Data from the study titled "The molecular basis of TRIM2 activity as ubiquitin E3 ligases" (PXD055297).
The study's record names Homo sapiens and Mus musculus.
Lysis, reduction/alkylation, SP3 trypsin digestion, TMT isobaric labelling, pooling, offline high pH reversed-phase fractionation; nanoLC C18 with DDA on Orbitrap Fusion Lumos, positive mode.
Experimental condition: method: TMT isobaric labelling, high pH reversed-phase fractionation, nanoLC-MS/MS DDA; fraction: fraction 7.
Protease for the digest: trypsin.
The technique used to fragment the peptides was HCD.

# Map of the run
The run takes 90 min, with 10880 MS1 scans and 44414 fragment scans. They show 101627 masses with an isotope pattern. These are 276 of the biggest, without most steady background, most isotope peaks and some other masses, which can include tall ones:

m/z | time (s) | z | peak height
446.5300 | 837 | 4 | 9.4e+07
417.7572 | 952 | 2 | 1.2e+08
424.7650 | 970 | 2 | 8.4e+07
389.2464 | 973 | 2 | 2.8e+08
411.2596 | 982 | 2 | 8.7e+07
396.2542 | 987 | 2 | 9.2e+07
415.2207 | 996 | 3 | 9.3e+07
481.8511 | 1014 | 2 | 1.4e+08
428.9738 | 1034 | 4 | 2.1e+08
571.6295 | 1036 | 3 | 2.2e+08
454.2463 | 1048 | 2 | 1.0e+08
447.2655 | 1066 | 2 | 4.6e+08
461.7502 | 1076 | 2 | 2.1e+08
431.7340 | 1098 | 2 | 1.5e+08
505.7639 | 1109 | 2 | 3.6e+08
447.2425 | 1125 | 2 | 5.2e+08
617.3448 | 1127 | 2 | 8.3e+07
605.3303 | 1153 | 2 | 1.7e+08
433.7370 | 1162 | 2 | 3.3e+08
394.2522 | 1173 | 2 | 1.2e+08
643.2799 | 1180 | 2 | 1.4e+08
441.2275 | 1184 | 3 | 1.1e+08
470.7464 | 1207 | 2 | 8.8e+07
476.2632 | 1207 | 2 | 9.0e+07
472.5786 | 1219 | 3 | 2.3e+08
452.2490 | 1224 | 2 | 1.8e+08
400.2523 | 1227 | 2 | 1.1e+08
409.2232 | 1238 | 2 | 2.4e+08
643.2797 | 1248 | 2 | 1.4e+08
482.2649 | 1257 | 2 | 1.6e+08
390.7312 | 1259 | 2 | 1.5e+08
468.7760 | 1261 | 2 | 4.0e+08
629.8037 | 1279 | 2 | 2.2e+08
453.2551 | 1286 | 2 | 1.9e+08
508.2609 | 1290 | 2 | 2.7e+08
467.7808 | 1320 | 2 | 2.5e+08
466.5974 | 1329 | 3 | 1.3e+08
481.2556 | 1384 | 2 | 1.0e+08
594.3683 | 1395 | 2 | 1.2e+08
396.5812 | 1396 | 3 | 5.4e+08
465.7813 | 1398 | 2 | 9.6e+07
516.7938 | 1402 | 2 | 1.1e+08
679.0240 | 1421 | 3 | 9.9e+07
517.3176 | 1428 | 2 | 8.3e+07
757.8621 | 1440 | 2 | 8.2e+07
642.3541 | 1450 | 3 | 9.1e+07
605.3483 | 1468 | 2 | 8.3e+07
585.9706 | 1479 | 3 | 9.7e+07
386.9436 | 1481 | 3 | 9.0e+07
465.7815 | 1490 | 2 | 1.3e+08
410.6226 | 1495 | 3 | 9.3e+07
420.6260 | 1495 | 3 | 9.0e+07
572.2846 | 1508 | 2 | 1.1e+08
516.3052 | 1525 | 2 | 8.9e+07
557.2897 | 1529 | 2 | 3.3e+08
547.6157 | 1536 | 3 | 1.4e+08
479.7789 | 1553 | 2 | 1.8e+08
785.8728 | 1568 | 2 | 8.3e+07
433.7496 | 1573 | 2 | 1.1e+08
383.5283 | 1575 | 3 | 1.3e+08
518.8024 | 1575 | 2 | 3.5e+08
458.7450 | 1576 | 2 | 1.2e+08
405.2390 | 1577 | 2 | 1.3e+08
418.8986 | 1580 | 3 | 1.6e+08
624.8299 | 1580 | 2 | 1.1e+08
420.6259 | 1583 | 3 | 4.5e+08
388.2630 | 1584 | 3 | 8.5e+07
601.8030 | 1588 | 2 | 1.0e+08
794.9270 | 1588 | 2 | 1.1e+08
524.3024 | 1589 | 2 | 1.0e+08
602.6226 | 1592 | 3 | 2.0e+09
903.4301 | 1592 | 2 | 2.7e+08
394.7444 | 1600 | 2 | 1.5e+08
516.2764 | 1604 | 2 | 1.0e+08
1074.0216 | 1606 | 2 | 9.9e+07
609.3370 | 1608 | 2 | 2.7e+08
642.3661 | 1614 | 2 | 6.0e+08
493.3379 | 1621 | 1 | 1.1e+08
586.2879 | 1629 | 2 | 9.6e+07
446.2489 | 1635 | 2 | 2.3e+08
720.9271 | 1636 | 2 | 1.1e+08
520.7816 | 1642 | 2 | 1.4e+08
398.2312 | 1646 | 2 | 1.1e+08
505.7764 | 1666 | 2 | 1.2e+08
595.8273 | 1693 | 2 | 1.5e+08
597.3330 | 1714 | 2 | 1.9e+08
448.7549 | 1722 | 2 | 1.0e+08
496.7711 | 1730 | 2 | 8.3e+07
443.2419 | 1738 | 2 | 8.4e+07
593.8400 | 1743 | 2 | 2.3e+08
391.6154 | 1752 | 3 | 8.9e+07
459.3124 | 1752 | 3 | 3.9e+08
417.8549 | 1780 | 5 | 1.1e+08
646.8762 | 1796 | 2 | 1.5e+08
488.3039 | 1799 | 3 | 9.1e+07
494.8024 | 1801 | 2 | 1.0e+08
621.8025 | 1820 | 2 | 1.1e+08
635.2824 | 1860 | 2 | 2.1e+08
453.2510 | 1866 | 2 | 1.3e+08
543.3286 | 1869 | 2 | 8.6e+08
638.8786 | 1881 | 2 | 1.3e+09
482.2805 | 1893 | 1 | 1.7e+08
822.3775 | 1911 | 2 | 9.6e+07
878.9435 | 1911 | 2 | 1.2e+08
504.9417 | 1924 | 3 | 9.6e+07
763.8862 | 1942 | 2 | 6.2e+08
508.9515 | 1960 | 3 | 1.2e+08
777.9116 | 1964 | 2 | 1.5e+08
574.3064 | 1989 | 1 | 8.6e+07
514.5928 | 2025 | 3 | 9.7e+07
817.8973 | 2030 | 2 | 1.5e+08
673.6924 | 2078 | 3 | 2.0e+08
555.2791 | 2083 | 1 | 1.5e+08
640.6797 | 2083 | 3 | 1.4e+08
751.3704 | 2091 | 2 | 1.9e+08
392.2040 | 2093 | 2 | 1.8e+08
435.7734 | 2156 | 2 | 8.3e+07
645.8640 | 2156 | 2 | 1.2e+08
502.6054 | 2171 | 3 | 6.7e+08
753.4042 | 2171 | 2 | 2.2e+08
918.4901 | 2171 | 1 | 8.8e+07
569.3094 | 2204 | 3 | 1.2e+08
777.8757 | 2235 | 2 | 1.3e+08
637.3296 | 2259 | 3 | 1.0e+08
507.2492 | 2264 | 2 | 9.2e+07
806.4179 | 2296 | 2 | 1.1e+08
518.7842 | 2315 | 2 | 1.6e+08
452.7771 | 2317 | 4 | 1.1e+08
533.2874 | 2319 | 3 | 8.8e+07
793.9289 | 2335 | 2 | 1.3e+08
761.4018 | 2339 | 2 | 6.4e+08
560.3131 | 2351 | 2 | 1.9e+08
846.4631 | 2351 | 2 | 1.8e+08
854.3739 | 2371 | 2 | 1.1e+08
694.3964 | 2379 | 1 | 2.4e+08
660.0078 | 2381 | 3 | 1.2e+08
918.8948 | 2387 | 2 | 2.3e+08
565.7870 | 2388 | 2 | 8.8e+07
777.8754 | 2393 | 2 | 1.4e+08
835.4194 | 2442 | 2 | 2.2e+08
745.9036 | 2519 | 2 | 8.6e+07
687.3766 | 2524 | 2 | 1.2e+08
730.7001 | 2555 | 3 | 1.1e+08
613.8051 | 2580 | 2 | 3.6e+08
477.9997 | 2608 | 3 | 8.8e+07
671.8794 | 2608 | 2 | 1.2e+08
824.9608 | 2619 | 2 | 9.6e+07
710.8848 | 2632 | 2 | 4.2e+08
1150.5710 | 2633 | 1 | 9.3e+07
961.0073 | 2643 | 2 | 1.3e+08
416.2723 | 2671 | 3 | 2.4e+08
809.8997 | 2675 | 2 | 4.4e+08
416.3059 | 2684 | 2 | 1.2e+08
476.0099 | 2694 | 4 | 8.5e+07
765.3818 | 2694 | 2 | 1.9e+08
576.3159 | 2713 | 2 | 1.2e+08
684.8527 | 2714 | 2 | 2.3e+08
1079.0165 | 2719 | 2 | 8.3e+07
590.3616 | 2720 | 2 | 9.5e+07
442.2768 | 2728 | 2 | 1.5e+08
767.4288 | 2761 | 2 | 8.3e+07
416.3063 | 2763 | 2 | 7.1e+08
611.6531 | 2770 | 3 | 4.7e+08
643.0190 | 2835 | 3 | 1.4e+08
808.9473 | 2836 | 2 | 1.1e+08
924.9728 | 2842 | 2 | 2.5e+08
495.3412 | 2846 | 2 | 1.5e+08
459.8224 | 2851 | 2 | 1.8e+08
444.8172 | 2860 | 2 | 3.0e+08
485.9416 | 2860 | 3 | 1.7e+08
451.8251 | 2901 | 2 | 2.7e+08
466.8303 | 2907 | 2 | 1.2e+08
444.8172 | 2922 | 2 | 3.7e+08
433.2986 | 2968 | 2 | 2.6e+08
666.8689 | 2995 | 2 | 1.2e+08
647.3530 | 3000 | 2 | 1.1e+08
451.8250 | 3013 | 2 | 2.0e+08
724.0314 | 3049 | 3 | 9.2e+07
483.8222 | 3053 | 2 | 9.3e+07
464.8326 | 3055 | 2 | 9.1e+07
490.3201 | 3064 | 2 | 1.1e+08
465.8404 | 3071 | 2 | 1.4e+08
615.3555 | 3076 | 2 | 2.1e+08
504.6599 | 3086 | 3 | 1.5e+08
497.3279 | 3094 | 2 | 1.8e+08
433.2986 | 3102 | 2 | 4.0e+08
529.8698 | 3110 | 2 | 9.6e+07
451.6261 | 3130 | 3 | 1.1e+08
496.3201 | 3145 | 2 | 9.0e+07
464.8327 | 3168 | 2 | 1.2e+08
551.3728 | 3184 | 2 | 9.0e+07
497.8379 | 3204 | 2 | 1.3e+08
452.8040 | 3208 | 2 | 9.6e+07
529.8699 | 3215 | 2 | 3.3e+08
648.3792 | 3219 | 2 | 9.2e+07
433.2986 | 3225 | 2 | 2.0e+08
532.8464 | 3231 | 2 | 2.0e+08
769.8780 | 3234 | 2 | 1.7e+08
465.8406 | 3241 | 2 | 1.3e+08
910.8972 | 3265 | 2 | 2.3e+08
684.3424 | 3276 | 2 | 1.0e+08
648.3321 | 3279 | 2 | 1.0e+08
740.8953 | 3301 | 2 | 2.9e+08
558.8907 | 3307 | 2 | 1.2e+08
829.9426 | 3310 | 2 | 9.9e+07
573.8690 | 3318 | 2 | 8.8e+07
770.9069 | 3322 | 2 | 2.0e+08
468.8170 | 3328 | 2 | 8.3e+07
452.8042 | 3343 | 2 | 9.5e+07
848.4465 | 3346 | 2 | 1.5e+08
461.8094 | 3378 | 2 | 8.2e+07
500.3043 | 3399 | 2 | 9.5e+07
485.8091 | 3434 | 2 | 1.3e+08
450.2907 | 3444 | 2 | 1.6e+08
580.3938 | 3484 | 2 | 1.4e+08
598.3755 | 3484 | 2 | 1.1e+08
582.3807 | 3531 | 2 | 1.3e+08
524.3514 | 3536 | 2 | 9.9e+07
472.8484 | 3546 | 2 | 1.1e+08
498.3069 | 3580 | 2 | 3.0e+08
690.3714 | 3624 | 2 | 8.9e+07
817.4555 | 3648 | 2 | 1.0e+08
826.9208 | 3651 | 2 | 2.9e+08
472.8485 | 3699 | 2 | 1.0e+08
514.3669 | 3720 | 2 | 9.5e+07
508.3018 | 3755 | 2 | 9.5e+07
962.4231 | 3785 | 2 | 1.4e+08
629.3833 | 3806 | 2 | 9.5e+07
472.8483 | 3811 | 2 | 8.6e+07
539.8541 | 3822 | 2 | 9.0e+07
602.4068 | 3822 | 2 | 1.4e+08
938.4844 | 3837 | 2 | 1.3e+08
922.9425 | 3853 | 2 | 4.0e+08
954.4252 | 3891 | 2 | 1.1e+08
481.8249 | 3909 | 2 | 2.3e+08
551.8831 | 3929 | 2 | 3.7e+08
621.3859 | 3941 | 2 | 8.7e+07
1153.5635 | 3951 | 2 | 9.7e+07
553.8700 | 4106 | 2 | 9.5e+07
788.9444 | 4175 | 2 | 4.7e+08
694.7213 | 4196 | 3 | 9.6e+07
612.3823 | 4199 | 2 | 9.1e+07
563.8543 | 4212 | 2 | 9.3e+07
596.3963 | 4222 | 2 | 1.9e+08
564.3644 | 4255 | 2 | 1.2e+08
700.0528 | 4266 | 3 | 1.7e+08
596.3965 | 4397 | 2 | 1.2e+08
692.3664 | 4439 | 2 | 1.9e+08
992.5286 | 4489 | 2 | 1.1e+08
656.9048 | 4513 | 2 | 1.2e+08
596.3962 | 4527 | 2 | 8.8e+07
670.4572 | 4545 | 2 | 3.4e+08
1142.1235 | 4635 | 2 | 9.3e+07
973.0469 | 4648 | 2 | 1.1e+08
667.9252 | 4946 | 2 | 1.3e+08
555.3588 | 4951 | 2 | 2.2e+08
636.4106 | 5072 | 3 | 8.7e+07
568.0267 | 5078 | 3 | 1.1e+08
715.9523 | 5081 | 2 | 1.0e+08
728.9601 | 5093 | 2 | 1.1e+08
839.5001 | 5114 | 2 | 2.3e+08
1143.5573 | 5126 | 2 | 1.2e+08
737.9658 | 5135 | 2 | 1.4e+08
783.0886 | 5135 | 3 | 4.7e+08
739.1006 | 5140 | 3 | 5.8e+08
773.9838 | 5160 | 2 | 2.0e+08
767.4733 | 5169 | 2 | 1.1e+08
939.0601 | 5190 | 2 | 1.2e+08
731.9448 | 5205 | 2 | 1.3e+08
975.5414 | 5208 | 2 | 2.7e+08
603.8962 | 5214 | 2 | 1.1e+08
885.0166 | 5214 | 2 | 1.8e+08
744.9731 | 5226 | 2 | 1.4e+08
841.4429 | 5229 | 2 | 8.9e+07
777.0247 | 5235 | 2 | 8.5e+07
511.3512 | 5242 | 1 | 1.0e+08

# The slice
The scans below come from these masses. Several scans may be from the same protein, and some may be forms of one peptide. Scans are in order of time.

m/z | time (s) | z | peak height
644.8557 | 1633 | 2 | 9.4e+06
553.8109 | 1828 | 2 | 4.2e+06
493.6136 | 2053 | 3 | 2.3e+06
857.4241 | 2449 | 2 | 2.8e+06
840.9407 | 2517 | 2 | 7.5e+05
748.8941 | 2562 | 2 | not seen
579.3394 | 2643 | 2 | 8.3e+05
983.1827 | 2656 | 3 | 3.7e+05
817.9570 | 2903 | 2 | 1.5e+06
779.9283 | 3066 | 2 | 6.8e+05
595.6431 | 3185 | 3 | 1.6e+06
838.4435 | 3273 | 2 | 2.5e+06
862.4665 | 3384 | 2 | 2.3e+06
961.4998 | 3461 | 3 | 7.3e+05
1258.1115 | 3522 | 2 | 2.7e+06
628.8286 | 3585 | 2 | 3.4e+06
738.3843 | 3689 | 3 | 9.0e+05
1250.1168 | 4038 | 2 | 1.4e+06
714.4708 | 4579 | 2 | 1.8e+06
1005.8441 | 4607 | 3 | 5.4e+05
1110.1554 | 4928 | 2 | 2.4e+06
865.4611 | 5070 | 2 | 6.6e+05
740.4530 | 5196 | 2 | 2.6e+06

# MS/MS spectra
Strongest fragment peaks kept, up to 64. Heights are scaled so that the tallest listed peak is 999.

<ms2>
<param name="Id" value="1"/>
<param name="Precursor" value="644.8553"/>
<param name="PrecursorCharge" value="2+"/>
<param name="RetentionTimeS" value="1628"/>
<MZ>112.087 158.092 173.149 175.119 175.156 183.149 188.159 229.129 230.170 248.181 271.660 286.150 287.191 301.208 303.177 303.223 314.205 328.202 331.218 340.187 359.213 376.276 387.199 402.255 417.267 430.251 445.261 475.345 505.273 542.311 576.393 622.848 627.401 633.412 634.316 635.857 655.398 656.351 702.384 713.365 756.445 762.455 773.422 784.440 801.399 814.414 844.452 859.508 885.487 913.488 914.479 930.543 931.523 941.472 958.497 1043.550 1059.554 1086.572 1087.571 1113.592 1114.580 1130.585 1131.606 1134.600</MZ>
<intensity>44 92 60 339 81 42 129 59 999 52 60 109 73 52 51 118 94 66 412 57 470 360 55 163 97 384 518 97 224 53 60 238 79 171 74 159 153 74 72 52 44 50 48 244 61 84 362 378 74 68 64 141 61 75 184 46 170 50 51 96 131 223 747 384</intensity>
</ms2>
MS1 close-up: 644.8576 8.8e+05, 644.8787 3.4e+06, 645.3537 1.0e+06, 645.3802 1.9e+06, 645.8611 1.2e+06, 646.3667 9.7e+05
Candidate: [+229.1629]-TNPIETTGAR
Match confidence: very strong
Assignments: y1 175.119; y3 303.177; y5 505.273; y6 634.316; y8 844.452; y9 958.497; b1 331.218; b2 445.261; b3 542.311; b4 655.398; b5 784.440; b6 885.487; b8 1043.550; y1-NH3 158.092; y2-NH3 229.129; y3-NH3 286.150; y4-NH3 387.199; y9-NH3 941.472; a1 303.223; a2 417.267; a4 627.401; a5 756.445; p-H2O++ 635.857; internal PIE 340.187; imm(R-NH3) 112.087; intact tag 230.170

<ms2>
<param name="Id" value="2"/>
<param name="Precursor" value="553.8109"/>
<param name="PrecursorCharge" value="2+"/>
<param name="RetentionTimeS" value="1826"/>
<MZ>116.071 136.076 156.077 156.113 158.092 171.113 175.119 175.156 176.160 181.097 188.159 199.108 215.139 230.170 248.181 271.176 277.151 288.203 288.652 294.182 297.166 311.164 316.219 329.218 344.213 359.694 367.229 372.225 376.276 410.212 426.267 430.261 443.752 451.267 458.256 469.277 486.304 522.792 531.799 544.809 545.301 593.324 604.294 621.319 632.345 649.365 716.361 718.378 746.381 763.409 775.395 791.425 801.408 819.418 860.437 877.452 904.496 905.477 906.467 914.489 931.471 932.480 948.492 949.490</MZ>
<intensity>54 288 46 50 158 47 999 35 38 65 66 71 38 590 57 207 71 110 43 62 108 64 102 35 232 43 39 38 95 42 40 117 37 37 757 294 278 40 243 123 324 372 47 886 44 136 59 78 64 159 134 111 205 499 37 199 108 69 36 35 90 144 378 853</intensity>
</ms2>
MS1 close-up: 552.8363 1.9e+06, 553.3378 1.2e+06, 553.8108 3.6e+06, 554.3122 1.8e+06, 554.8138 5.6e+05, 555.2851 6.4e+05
Candidate: [+229.1629]-NNYPTIR
Match confidence: very strong
Assignments: y1 175.119; y2 288.203; y4 486.304; y5 649.365; y6 763.409; b1 344.213; b2 458.256; b3 621.319; b4 718.378; b5 819.418; y1-NH3 158.092; y2-NH3 271.176; y3-NH3 372.225; y4-NH3 469.277; y5-NH3 632.345; y6-NH3 746.381; b3-NH3 604.294; b5-H2O 801.408; b6-H2O 914.489; a1 316.219; a2 430.261; a3 593.324; a5 791.425; p-H2O++ 544.809; p-NH3++ 545.301; internal PT-CO 171.113; internal PT-H2O 181.097; internal PT 199.108; internal TI 215.139; imm(Y) 136.076; intact tag 230.170

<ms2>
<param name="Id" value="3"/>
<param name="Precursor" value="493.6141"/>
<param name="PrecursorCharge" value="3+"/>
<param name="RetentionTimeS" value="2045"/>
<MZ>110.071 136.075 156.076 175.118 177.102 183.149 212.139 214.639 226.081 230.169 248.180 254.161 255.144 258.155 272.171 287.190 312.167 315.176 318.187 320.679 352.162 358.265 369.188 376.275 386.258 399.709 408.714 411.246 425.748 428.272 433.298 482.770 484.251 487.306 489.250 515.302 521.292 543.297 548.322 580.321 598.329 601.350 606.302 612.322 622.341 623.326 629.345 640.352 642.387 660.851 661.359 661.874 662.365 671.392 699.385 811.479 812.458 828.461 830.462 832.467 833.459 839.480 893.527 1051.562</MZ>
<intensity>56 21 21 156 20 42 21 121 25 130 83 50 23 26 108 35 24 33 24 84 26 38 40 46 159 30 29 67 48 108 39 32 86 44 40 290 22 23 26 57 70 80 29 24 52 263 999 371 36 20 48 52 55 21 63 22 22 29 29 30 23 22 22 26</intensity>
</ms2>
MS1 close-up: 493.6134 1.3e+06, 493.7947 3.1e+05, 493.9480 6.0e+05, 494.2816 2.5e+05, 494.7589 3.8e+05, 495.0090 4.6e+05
Candidate: [+229.1629]-GVENPLPDRPR
Match confidence: very strong
Assignments: y1 175.118; y2 272.171; y3 428.272; y3++ 214.639; y4 543.297; y5 640.352; y5++ 320.679; y7++ 425.748; y8++ 482.770; b1 287.190; b2 386.258; b3 515.302; b4 629.345; b6 839.480; b8 1051.562; y2-H2O 254.161; y2-NH3 255.144; y3-NH3 411.246; y5-H2O 622.341; y5-NH3 623.326; y5-NH3++ 312.167; y7-NH3 833.459; b4-NH3 612.322; a2 358.265; a3 487.306; a4 601.350; internal PDR 369.188; intact tag 230.169

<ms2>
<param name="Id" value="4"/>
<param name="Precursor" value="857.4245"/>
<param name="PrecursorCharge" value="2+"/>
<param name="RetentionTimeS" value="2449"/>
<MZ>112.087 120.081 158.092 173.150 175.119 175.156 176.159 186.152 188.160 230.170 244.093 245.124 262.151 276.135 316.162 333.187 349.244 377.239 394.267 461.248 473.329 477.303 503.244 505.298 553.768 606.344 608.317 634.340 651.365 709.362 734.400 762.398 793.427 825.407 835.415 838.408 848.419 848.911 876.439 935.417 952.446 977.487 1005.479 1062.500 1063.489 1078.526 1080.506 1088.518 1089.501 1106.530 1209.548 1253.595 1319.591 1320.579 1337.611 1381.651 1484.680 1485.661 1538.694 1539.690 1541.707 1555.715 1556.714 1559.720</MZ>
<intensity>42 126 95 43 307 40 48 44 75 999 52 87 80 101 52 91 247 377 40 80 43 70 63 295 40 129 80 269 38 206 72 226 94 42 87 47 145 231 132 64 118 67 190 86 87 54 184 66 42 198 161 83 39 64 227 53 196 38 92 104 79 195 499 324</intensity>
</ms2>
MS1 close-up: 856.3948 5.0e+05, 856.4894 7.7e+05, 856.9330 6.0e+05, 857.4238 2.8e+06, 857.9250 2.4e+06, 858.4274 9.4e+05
Candidate: [+229.1629]-FQEQNETFQASR
Match confidence: very strong
Assignments: y1 175.119; y2 262.151; y3 333.187; y4 461.248; y5 608.317; y6 709.362; y7 838.408; y8 952.446; y9 1080.506; y10 1209.548; y11 1337.611; b1 377.239; b2 505.298; b3 634.340; b4 762.398; b5 876.439; b6 1005.479; b7 1106.530; b8 1253.595; b9 1381.651; y1-NH3 158.092; y2-NH3 245.124; y3-NH3 316.162; y8-NH3 935.417; y9-H2O 1062.500; y9-NH3 1063.489; y11-H2O 1319.591; y11-NH3 1320.579; b7-H2O 1088.518; b7-NH3 1089.501; a1 349.244; a2 477.303; a3 606.344; a4 734.400; a6 977.487; p-H2O++ 848.419; p-NH3++ 848.911; internal NE 244.093; internal FQ 276.135; imm(R-NH3) 112.087; imm(F) 120.081; intact tag 230.170

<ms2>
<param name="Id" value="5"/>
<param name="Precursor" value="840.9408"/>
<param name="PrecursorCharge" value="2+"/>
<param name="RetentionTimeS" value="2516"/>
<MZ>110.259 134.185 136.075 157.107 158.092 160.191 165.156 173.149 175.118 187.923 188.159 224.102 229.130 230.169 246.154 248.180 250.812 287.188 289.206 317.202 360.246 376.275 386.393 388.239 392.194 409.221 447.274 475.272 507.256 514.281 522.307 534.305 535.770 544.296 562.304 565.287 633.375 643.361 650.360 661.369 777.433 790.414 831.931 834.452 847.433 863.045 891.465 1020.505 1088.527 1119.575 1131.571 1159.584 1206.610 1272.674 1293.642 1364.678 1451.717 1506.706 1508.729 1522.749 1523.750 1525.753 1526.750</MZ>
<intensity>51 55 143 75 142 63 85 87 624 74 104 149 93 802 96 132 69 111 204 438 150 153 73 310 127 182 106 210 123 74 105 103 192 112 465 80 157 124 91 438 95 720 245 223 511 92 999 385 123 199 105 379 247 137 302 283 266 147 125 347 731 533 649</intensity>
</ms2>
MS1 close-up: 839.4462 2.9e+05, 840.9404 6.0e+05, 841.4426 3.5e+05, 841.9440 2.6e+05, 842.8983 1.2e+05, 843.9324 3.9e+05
Candidate: [+229.1629]-SASSVEGPSGALYAR
Match confidence: very strong
Assignments: y1 175.118; y2 246.154; y3 409.221; y4 522.307; y6 650.360; y8 834.452; y9 891.465; y10 1020.505; y11 1119.575; y12 1206.610; y13 1293.642; y14 1364.678; b1 317.202; b2 388.239; b3 475.272; b4 562.304; b5 661.369; b6 790.414; b7 847.433; b10 1088.527; b11 1159.584; b12 1272.674; y1-H2O 157.107; y1-NH3 158.092; y2-NH3 229.130; y3-NH3 392.194; b4-H2O 544.296; b5-H2O 643.361; a1 289.206; a2 360.246; a3 447.274; a4 534.305; a5 633.375; p-H2O++ 831.931; imm(Y) 136.075; intact tag 230.169

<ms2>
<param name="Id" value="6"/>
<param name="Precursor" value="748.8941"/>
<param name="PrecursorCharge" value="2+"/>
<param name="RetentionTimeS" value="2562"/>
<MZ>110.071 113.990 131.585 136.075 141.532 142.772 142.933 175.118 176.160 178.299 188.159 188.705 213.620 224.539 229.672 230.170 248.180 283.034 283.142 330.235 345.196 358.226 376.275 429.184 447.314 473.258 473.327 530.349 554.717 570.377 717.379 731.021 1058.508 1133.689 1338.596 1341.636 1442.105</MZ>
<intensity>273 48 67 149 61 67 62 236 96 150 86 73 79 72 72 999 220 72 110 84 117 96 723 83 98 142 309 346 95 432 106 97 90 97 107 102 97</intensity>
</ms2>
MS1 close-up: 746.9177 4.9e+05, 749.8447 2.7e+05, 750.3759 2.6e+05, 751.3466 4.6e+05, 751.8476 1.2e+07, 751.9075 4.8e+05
Candidate: not identified

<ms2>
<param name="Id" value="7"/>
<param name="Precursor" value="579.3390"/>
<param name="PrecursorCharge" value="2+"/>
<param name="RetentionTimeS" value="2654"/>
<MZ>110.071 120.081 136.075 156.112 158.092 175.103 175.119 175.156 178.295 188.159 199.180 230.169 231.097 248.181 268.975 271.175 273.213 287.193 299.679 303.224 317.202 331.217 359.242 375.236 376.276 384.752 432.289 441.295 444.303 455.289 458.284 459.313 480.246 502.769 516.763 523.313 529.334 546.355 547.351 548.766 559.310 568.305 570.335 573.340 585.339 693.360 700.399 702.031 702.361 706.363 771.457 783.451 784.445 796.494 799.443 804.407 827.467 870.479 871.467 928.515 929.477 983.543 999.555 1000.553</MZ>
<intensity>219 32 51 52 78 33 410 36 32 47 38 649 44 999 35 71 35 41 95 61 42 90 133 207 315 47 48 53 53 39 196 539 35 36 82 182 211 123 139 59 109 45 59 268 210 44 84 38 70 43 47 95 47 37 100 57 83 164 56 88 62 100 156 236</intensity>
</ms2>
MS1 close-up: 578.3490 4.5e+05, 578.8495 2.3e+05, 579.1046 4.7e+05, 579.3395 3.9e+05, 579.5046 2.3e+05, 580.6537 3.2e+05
Candidate: [+229.1629]-TIEPEALR
Match confidence: strong
Assignments: y1 175.119; y3 359.242; y5 585.339; y7 827.467; b1 331.217; b2 444.303; b3 573.340; b5 799.443; b6 870.479; y1-NH3 158.092; y2-NH3 271.175; y5-NH3 568.305; a1 303.224; p-H2O++ 570.335; intact tag 230.169

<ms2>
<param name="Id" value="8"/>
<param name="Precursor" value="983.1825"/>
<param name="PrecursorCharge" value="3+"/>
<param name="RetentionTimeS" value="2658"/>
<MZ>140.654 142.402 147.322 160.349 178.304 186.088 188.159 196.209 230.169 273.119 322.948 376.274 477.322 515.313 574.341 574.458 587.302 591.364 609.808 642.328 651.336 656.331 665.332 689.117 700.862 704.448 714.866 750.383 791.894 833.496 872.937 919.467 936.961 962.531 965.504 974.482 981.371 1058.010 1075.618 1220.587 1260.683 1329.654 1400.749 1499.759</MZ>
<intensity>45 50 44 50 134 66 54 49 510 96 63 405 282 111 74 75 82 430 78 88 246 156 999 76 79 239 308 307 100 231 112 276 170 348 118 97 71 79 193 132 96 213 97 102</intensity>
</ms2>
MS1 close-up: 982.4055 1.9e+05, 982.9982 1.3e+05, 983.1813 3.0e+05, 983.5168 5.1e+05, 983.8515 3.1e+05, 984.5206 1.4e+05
Candidate: [+229.1629]-ERPPSSSSGSQVATSGQLEEINTK[+229.1629]
Match confidence: very strong
Assignments: y1 376.274; y2 477.322; y3 591.364; y4 704.448; y5 833.496; y6 962.531; y7 1075.618; b2 515.313; b11 1329.654; b11++ 665.332; b12++ 714.866; b13 1499.759; b13++ 750.383; b16++ 872.937; b17++ 936.961; y3-NH3 574.341; b11-H2O++ 656.331; b14-H2O++ 791.894; internal GQ 186.088; internal GSQ 273.119; intact tag 230.169

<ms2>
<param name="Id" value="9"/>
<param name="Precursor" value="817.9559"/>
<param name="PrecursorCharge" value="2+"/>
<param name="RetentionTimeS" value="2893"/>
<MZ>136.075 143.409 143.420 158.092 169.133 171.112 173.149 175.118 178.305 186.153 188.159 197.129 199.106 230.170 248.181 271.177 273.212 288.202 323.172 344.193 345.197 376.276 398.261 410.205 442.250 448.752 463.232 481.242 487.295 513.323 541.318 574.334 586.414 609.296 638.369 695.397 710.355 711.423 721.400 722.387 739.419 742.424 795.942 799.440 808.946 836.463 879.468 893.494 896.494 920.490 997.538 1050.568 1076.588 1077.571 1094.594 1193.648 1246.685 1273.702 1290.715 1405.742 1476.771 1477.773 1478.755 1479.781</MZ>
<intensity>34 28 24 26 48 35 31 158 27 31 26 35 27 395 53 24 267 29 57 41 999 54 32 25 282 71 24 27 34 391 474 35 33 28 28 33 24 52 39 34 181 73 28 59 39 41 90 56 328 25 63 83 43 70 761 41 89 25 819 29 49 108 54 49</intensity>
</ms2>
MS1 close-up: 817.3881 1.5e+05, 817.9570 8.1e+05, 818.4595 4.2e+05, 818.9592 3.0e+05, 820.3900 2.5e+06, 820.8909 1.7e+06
Candidate: [+229.1629]-DPVPTPGPASAQLR
Match confidence: very strong
Assignments: y1 175.118; y2 288.202; y4 487.295; y5 574.334; y7 742.424; y8 799.440; y9 896.494; y9++ 448.752; y10 997.538; y11 1094.594; y13 1290.715; b1 345.197; b2 442.250; b3 541.318; b4 638.369; b5 739.419; b6 836.463; b7 893.494; y1-NH3 158.092; y2-NH3 271.177; y9-NH3 879.468; y11-H2O 1076.588; y11-NH3 1077.571; y13-NH3 1273.702; b5-H2O 721.400; a3 513.323; a5 711.423; p-H2O++ 808.946; internal PV-CO 169.133; internal PT-CO 171.112; internal PV 197.129; internal PT 199.106; internal PGPA 323.172; internal PGPAS 410.205; internal PGPASA 481.242; intact tag 230.170

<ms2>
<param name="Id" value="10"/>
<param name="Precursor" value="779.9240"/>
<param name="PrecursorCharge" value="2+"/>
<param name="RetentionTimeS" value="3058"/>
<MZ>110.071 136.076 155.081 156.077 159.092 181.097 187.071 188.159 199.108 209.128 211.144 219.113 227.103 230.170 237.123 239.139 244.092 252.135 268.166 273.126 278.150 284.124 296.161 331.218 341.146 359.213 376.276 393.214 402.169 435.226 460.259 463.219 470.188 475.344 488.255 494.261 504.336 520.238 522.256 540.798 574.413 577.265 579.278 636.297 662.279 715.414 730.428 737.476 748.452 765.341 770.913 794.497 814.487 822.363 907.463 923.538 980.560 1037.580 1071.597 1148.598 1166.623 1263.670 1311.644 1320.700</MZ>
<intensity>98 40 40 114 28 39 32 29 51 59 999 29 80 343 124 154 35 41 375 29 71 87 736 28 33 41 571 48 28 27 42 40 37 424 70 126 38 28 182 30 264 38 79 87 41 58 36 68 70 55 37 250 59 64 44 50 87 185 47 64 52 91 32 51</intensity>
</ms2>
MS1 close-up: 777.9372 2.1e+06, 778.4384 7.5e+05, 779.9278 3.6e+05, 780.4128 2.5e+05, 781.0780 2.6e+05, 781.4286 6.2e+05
Candidate: no reliable match

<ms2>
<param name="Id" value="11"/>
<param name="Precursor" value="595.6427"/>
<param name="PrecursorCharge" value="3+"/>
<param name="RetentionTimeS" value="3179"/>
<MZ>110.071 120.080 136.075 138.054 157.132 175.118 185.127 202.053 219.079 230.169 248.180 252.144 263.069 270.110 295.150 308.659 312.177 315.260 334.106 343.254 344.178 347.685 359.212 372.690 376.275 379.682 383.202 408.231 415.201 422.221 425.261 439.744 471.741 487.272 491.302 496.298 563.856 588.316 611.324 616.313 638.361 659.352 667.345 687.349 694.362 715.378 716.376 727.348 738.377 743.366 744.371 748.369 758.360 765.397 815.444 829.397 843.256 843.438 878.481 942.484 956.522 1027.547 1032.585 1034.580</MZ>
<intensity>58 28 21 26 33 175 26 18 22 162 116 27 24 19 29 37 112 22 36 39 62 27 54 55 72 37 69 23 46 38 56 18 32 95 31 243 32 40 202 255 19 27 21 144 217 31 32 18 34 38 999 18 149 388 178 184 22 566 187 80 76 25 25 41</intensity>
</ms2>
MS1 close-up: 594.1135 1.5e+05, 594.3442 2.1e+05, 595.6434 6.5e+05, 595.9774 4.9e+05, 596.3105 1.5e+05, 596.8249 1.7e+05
Candidate: [+229.1629]-EQEAGVLAM[+15.9949]DALHR
Match confidence: very strong
Assignments: y1 175.118; y2 312.177; y3 425.261; y4 496.298; y5 611.324; y6 758.360; y6++ 379.682; y7 829.397; y7++ 415.201; y8 942.484; y8++ 471.741; b1 359.212; b2 487.272; b3 616.313; b4 687.349; b5 744.371; b6 843.438; b7 956.522; y2-NH3 295.150; y3-NH3 408.231; y6-CH4SO 694.362; y6-CH4SO++ 347.685; y7-CH4SO 765.397; y7-CH4SO++ 383.202; y8-CH4SO 878.481; y8-CH4SO++ 439.744; b5-NH3 727.348; a3 588.316; a4 659.352; a5 716.376; a6 815.444; internal LA-CO 157.132; internal LA 185.127; internal AM[+15.9949] 219.079; internal M[+15.9949]D 263.069; internal AM[+15.9949]D 334.106; imm(H) 110.071; intact tag 230.169

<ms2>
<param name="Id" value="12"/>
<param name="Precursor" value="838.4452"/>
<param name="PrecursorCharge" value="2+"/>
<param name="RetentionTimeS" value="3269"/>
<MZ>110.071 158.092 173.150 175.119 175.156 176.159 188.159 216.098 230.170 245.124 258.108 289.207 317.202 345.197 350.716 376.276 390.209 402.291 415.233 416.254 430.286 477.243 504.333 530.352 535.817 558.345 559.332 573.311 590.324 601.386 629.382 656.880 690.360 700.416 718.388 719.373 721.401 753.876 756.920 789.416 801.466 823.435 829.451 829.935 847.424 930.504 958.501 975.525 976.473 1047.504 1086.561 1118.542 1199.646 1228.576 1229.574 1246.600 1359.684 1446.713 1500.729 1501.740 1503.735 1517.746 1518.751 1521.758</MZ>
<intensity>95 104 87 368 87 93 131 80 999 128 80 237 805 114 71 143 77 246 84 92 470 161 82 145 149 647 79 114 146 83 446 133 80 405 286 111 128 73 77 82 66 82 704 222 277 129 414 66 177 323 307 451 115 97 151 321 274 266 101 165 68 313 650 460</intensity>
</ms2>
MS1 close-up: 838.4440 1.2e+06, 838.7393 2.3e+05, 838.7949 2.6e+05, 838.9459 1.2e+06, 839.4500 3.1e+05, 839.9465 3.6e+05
Candidate: [+229.1629]-SLQAAEEQLSQSR
Match confidence: very strong
Assignments: y1 175.119; y3 390.209; y4 477.243; y5 590.324; y6 718.388; y7 847.424; y8 976.473; y9 1047.504; y10 1118.542; y11 1246.600; y12 1359.684; b1 317.202; b2 430.286; b3 558.345; b4 629.382; b5 700.416; b7 958.501; b8 1086.561; b9 1199.646; y1-NH3 158.092; y2-NH3 245.124; y11-NH3 1229.574; a1 289.207; a2 402.291; a3 530.352; a4 601.386; a7 930.504; p-NH3++ 829.935; internal SQ 216.098; internal EQ 258.108; intact tag 230.170

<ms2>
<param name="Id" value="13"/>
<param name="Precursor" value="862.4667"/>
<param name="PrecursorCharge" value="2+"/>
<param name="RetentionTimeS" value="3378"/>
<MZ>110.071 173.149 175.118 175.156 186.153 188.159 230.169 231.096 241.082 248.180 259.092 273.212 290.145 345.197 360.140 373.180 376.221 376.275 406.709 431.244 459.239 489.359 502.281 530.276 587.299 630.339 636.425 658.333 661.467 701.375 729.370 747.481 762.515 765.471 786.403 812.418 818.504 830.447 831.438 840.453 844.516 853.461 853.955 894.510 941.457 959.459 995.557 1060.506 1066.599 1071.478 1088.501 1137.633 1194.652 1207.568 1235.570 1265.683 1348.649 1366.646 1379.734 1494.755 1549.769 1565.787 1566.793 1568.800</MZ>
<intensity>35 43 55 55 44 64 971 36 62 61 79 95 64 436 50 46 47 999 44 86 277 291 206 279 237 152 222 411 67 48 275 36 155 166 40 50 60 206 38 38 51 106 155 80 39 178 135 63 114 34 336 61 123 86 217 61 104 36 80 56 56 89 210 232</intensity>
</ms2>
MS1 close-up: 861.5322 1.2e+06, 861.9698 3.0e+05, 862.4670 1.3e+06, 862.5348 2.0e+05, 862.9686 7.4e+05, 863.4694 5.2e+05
Candidate: [+229.1629]-DNAGAATEEFIK[+229.1629]
Match confidence: very strong
Assignments: y1 376.275; y2 489.359; y3 636.425; y4 765.471; y5 894.510; y6 995.557; y7 1066.599; y8 1137.633; y9 1194.652; y10 1265.683; y11 1379.734; b1 345.197; b2 459.239; b3 530.276; b4 587.299; b5 658.333; b6 729.370; b8 959.459; b9 1088.501; b10 1235.570; b11 1348.649; b8-H2O 941.457; b9-NH3 1071.478; a2 431.244; a3 502.281; a5 630.339; a6 701.375; a9 1060.506; a10 1207.568; p-H2O++ 853.461; p-NH3++ 853.955; internal TE 231.096; internal EE-H2O 241.082; internal EE 259.092; internal TEE 360.140; intact tag 230.169

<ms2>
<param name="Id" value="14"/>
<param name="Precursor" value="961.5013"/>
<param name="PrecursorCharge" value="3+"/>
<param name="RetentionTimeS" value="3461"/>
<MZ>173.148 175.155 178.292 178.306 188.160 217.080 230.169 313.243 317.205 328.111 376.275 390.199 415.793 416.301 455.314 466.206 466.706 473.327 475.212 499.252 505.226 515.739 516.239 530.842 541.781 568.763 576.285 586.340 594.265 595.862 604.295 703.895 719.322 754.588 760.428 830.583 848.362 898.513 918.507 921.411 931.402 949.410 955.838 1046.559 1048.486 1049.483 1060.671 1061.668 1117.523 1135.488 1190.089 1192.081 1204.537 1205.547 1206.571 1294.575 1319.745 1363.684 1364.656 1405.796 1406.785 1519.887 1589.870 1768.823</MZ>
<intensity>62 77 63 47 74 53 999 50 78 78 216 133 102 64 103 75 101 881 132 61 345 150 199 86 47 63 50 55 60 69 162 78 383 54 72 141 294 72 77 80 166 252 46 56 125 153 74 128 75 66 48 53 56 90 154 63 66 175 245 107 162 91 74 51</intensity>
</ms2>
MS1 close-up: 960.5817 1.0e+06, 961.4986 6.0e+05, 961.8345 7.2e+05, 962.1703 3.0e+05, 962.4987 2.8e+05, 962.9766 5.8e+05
Candidate: [+229.1629]-C[+57.0215]DVDETVSSAALSEETEK[+229.1629]PK[+229.1629]
Match confidence: very strong
Assignments: y1 376.275; y2 473.327; y3 830.583; y3++ 415.793; y5 1060.671; y5++ 530.842; y8 1405.796; b1 390.199; b2 505.226; b3 604.295; b4 719.322; b5 848.362; b6 949.410; b7 1048.486; y2-H2O 455.314; b6-H2O 931.402; b9-H2O 1204.537; a6 921.411; internal SE 217.080; intact tag 230.169; b7 M+1 1049.483

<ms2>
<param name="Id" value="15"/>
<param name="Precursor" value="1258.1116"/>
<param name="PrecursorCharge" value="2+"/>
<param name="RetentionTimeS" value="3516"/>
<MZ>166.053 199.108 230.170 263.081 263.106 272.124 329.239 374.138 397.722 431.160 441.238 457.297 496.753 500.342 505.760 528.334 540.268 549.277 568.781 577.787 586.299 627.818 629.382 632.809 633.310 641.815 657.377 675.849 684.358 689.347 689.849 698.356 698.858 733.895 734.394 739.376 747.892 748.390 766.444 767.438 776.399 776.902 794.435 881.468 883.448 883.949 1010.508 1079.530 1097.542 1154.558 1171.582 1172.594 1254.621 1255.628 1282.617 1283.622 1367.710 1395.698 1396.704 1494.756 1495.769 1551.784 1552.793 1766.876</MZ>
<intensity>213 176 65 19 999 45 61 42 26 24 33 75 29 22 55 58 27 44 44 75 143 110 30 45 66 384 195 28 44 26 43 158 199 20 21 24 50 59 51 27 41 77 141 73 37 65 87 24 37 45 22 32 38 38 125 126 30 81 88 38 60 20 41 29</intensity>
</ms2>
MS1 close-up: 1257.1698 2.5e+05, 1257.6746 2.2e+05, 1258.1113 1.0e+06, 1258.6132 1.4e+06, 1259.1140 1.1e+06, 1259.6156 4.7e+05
Candidate: [+229.1629]-VQAEHSESGQLVGVDLSTGEPM[+15.9949]
Match confidence: moderate
Also possible: [+229.1629]-VQAEHSESGQLVGVDLSTGEP[+15.9949]M (very weak)
The doubt is over which residue is modified.
Assignments for the leading candidate: y1 166.053; y2 263.106; b1 329.239; b2 457.297; b3 528.334; b4 657.377; b5 794.435; b6 881.468; b7 1010.508; b8 1097.542; b9 1154.558; b10 1282.617; b11 1395.698; b11++ 698.356; b12++ 747.892; b13 1551.784; b13++ 776.399; b15++ 883.448; y2-CH4SO 199.108; y3-H2O 374.138; y4-H2O 431.160; b8-H2O 1079.530; b11-H2O++ 689.347; b11-NH3++ 689.849; b12-NH3++ 739.376; a3 500.342; a4 629.382; a5 766.444; a10 1254.621; a11 1367.710; internal GVD 272.124; intact tag 230.170; b11++ M+1 698.858; b12++ M+1 748.390; b15++ M+1 883.949; a10 M+1 1255.628; b10 M+1 1283.622; b11 M+1 1396.704

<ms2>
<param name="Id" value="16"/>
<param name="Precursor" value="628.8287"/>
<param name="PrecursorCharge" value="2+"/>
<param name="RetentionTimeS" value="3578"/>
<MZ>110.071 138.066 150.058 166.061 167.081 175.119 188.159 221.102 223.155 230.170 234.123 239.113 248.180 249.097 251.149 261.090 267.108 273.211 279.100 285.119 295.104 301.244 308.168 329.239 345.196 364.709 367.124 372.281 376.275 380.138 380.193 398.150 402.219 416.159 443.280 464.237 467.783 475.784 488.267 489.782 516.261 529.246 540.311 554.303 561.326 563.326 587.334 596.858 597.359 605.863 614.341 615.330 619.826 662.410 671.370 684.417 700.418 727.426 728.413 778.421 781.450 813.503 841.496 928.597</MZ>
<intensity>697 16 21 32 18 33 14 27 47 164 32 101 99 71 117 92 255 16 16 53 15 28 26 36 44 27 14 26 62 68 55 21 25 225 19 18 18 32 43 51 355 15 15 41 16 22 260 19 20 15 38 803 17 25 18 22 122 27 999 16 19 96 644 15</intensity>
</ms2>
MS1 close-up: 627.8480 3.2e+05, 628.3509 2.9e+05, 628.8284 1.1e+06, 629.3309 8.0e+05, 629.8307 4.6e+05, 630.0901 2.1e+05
Candidate: [+229.1629]-DGNVLLHEM
Match confidence: very strong
Assignments: y1 150.058; y2 279.100; y3 416.159; y4 529.246; b1 345.196; b2 402.219; b3 516.261; b4 615.330; b5 728.413; b6 841.496; b7++ 489.782; b8++ 554.303; y2-H2O 261.090; y3-H2O 398.150; a3 488.267; a4 587.334; a5 700.418; a6 813.503; p-H2O++ 619.826; internal LH-CO 223.155; internal HE-CO 239.113; internal HE-H2O 249.097; internal LH 251.149; internal HE 267.108; internal LHE 380.193; imm(H) 110.071; intact tag 230.170

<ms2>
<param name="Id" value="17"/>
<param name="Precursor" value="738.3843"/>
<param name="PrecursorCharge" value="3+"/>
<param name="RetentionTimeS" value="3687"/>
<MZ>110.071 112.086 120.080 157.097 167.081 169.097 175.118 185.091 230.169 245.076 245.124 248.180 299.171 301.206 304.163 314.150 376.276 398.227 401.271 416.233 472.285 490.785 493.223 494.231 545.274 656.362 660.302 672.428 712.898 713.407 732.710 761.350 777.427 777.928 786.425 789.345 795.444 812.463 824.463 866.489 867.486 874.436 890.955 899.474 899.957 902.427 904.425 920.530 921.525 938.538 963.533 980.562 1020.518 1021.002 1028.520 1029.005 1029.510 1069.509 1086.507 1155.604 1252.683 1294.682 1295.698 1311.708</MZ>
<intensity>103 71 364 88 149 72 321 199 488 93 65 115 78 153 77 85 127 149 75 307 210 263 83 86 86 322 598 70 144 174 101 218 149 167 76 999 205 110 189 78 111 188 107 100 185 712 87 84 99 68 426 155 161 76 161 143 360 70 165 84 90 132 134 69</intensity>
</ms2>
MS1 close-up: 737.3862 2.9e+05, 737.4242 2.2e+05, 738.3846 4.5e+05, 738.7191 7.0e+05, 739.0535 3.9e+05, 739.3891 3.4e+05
Candidate: [+229.1629]-ADEDELPSFPAPSRPLSR
Match confidence: very strong
Assignments: y1 175.118; y4 472.285; y7 812.463; y9 980.562; y9++ 490.785; y12 1311.708; y12++ 656.362; y13++ 712.898; y14++ 777.427; b1 301.206; b2 416.233; b3 545.274; b4 660.302; b5 789.345; b6 902.427; b8 1086.507; y2-NH3 245.124; y7-NH3 795.444; y8-NH3 866.489; y9-NH3 963.533; y12-NH3 1294.682; y16-NH3++ 890.955; b2-H2O 398.227; a5 761.350; a6 874.436; p-NH3+++ 732.710; internal PS-CO 157.097; internal PS-H2O 167.081; internal PA 169.097; internal PS 185.091; internal DE 245.076; imm(R-NH3) 112.086; imm(F) 120.080; intact tag 230.169; y14++ M+1 777.928

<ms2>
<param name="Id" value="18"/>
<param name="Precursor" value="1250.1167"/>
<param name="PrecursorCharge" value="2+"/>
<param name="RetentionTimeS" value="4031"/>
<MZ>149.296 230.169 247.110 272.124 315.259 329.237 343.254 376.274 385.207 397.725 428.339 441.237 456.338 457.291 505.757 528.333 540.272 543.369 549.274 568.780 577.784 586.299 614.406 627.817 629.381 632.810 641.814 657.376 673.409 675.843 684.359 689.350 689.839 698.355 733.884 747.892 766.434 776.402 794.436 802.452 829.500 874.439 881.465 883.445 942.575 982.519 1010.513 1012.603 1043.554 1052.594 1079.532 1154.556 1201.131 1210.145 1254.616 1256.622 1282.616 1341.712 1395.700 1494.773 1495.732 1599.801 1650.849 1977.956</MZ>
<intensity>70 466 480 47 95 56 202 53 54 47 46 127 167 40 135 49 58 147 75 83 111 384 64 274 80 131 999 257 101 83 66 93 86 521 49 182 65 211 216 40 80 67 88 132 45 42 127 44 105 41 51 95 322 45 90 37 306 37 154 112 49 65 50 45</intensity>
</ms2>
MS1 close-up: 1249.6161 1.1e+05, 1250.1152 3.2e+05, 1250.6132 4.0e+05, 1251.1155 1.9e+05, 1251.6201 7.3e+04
Candidate: [+229.1629]-VQAEHSESGQLVGVDLSTGEPM
Match confidence: very strong
Assignments: y2 247.110; b1 329.237; b2 457.291; b3 528.333; b4 657.376; b5 794.436; b6 881.465; b7 1010.513; b9 1154.556; b10 1282.616; b11 1395.700; b11++ 698.355; b12 1494.773; b12++ 747.892; b13++ 776.402; b14 1650.849; b15++ 883.445; b8-H2O 1079.532; b11-H2O++ 689.350; b11-NH3++ 689.839; b15-H2O++ 874.439; a4 629.381; a5 766.434; a7 982.519; a10 1254.616; internal GVD 272.124; internal GVDL 385.207; intact tag 230.169

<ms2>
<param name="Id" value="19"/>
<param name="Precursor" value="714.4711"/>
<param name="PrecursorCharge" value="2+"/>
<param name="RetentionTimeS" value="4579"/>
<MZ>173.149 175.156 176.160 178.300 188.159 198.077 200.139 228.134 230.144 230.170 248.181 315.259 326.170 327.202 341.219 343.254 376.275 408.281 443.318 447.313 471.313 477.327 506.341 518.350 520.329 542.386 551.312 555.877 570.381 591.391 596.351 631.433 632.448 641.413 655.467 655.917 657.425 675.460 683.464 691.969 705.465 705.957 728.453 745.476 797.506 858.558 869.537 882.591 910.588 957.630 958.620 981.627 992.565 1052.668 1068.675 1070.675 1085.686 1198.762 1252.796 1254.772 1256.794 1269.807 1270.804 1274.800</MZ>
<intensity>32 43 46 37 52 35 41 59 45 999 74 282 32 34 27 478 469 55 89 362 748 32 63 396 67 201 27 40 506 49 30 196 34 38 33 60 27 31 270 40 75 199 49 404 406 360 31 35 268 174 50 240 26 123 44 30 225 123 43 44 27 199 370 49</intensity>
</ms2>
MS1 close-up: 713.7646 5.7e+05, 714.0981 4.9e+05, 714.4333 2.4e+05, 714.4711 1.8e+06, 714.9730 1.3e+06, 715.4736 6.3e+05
Candidate: [+229.1629]-LQVINLAAK[+229.1629]
Match confidence: very strong
Assignments: y1 376.275; y2 447.313; y3 518.350; y4 631.433; y5 745.476; y6 858.558; y7 957.630; y8 1085.686; b1 343.254; b2 471.313; b3 570.381; b4 683.464; b5 797.506; b6 910.588; b7 981.627; b8 1052.668; y5-NH3 728.453; a1 315.259; a2 443.318; a3 542.386; a4 655.467; a6 882.591; p-H2O++ 705.465; p-NH3++ 705.957; internal QV-CO 200.139; internal QV 228.134; internal VIN 327.202; internal QVI 341.219; intact tag 230.170

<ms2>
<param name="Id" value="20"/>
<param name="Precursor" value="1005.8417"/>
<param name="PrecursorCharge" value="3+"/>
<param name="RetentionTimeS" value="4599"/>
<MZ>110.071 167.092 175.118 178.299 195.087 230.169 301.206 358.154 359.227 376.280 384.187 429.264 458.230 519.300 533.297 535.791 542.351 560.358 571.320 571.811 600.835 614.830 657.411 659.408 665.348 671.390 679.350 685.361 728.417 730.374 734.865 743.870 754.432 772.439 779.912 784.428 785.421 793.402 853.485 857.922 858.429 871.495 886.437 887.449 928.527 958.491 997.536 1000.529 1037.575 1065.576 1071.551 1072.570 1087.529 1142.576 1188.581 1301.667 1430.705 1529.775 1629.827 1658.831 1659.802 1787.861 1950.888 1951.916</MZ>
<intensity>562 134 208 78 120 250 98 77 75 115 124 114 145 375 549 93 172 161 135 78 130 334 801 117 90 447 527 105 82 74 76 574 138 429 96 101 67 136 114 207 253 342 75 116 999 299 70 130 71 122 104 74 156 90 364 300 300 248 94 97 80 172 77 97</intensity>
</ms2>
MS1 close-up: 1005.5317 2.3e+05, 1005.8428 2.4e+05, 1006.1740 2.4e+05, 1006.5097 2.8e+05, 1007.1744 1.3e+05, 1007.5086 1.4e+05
Candidate: [+229.1629]-AAGLETVGHYEEVELTESSVNLGPER
Match confidence: very strong
Assignments: y1 175.118; y4 458.230; y5 571.320; y6 685.361; y7 784.428; y9 958.491; y10 1087.529; y11 1188.581; y12 1301.667; y13 1430.705; y14 1529.775; y15 1658.831; y16 1787.861; b1 301.206; b3 429.264; b4 542.351; b5 671.390; b6 772.439; b7 871.495; b8 928.527; b9 1065.576; b9++ 533.297; b10++ 614.830; b11++ 679.350; b12++ 743.870; b13++ 793.402; b14++ 857.922; y3-NH3 384.187; b6-H2O 754.432; b7-H2O 853.485; b12-H2O++ 734.865; internal GH-CO 167.092; internal GH 195.087; imm(H) 110.071; intact tag 230.169; b14++ M+1 858.429

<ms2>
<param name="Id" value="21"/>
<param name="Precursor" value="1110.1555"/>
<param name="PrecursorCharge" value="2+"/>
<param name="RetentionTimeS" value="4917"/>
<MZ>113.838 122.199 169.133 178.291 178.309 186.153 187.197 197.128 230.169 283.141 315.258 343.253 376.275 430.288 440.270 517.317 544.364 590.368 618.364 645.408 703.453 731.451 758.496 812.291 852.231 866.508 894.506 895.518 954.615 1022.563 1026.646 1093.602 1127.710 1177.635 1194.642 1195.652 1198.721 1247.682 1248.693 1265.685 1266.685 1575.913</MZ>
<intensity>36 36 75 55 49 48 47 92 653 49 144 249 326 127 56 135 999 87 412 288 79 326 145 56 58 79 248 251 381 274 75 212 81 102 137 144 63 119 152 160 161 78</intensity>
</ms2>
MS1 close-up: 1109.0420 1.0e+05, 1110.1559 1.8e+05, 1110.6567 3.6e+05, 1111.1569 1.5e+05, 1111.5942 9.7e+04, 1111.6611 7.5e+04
Candidate: [+229.1629]-ISSTLYQATAPVLTPAK[+229.1629]
Match confidence: very strong
Assignments: y1 376.275; y3 544.364; y4 645.408; y5 758.496; y7 954.615; y15++ 895.518; b1 343.253; b2 430.288; b3 517.317; b4 618.364; b5 731.451; b6 894.506; b7 1022.563; b8 1093.602; b9 1194.642; b10 1265.685; y10-H2O++ 590.368; b9-NH3 1177.635; b10-H2O 1247.682; a1 315.258; a5 703.453; internal PV-CO 169.133; internal PV 197.128; intact tag 230.169; b9 M+1 1195.652; b10-H2O M+1 1248.693; b10 M+1 1266.685

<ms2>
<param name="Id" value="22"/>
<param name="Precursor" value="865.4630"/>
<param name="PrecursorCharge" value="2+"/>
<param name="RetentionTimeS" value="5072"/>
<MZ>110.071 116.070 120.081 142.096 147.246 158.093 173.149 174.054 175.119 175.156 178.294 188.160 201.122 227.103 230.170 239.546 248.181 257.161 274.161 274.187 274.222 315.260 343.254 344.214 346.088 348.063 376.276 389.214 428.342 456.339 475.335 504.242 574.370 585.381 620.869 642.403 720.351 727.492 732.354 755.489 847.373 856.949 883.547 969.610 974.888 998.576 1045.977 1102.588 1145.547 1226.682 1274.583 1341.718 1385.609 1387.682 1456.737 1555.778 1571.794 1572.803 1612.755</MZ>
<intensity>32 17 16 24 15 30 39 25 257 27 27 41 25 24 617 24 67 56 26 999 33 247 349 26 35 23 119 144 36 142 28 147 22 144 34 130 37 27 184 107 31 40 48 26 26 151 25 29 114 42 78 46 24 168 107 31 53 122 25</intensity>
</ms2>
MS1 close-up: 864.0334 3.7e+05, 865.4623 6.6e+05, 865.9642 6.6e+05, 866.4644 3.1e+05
Candidate: [+229.1629]-IIEGLQDLDDDVR
Match confidence: very strong
Assignments: y1 175.119; y2 274.187; y3 389.214; y4 504.242; y6 732.354; y7 847.373; y10 1145.547; y11 1274.583; y12 1387.682; b1 343.254; b2 456.339; b3 585.381; b4 642.403; b5 755.489; b6 883.547; b7 998.576; b9 1226.682; b10 1341.718; b11 1456.737; y1-NH3 158.093; y2-NH3 257.161; a1 315.260; a2 428.342; a5 727.492; p-NH3++ 856.949; internal DDD 346.088; intact tag 230.170

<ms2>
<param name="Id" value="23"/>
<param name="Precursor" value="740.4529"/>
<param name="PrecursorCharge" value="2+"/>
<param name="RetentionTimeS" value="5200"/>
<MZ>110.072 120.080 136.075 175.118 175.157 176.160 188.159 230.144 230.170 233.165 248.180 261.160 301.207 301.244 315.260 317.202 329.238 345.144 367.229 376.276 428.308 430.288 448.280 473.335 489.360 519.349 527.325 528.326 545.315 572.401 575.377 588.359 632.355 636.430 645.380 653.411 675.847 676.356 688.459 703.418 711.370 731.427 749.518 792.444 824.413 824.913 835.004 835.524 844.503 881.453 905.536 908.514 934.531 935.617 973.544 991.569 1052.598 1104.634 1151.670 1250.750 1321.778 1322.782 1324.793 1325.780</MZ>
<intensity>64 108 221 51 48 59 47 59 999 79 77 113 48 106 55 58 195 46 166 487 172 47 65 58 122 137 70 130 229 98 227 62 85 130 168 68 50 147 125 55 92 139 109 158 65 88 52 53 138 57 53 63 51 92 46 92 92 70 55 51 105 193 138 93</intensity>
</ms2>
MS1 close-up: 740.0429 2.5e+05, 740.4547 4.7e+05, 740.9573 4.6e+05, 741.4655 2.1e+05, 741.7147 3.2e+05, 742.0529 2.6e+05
Candidate: [+229.1629]-VVFIFGPDK[+229.1629]
Match confidence: very strong
Assignments: y1 376.276; y3 588.359; y4 645.380; y5 792.444; y6 905.536; y7 1052.598; y8 1151.670; b1 329.238; b2 428.308; b3 575.377; b4 688.459; b5 835.524; b8 1104.634; a1 301.244; imm(F) 120.080; intact tag 230.170

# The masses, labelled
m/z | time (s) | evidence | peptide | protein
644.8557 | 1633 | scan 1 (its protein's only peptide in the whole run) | [+229.1629]-TNPIETTGAR | Slit1 (rests on one peptide)
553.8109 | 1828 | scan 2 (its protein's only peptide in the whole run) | [+229.1629]-NNYPTIR | Vps33a (rests on one peptide)
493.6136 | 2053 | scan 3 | [+229.1629]-GVENPLPDRPR | Plk1
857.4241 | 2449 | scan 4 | [+229.1629]-FQEQNETFQASR | Golga1
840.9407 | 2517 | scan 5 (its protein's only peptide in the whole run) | [+229.1629]-SASSVEGPSGALYAR | Scarf2 (rests on one peptide)
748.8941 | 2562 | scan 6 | unassigned | -
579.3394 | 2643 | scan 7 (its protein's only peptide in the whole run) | [+229.1629]-TIEPEALR | Abca2 (rests on one peptide)
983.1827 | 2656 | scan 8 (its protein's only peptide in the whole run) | [+229.1629]-ERPPSSSSGSQVATSGQLEEINTK[+229.1629] | Onecut2 (rests on one peptide)
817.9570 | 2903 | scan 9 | [+229.1629]-DPVPTPGPASAQLR | Fads1
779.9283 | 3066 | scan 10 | unassigned | -
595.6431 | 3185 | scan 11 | [+229.1629]-EQEAGVLAM[+15.9949]DALHR | Btaf1
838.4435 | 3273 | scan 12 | [+229.1629]-SLQAAEEQLSQSR | Golga1
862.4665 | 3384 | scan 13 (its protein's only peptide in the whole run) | [+229.1629]-DNAGAATEEFIK[+229.1629] | Aldoc (rests on one peptide)
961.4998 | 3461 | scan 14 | [+229.1629]-C[+57.0215]DVDETVSSAALSEETEK[+229.1629]PK[+229.1629] | Btaf1
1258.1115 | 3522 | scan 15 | [+229.1629]-VQAEHSESGQLVGVDLSTGEPM[+15.9949] (site uncertain) | Cct6a
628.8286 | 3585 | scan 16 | [+229.1629]-DGNVLLHEM | Cct6a (or a close relative)
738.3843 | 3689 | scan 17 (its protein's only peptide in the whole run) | [+229.1629]-ADEDELPSFPAPSRPLSR | Cox10 (rests on one peptide)
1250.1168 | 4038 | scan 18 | [+229.1629]-VQAEHSESGQLVGVDLSTGEPM | Cct6a
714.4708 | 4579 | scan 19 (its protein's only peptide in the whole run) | [+229.1629]-LQVINLAAK[+229.1629] | Ap3b2 (rests on one peptide)
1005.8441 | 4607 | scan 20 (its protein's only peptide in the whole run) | [+229.1629]-AAGLETVGHYEEVELTESSVNLGPER | Rps6kb2 (rests on one peptide)
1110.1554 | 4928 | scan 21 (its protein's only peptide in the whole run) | [+229.1629]-ISSTLYQATAPVLTPAK[+229.1629] | Krtcap2 (rests on one peptide)
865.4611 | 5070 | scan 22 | [+229.1629]-IIEGLQDLDDDVR | Btaf1
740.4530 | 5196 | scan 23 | [+229.1629]-VVFIFGPDK[+229.1629] | Prdx6

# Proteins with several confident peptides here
- Scans 4 and 12: 2 peptides of Golgin subfamily A member 1 (Golga1, Q9CW79). These scans cover residues 106-117 and 362-374 of its 758 residues.
- Scans 11, 14 and 22: 3 peptides of B-TFIID TATA-box binding protein associated factor 1 (Btaf1, E9QAE3). These scans cover residues 434-446, 1480-1493 and 1541-1560 of its 1848 residues.
- Scans 15, 16 and 18: 2 peptides of T-complex protein 1 subunit zeta (Cct6a, P80317). These scans cover residues 59-67 and 466-487 of its 531 residues. 1 of the peptides could also come from a close relative.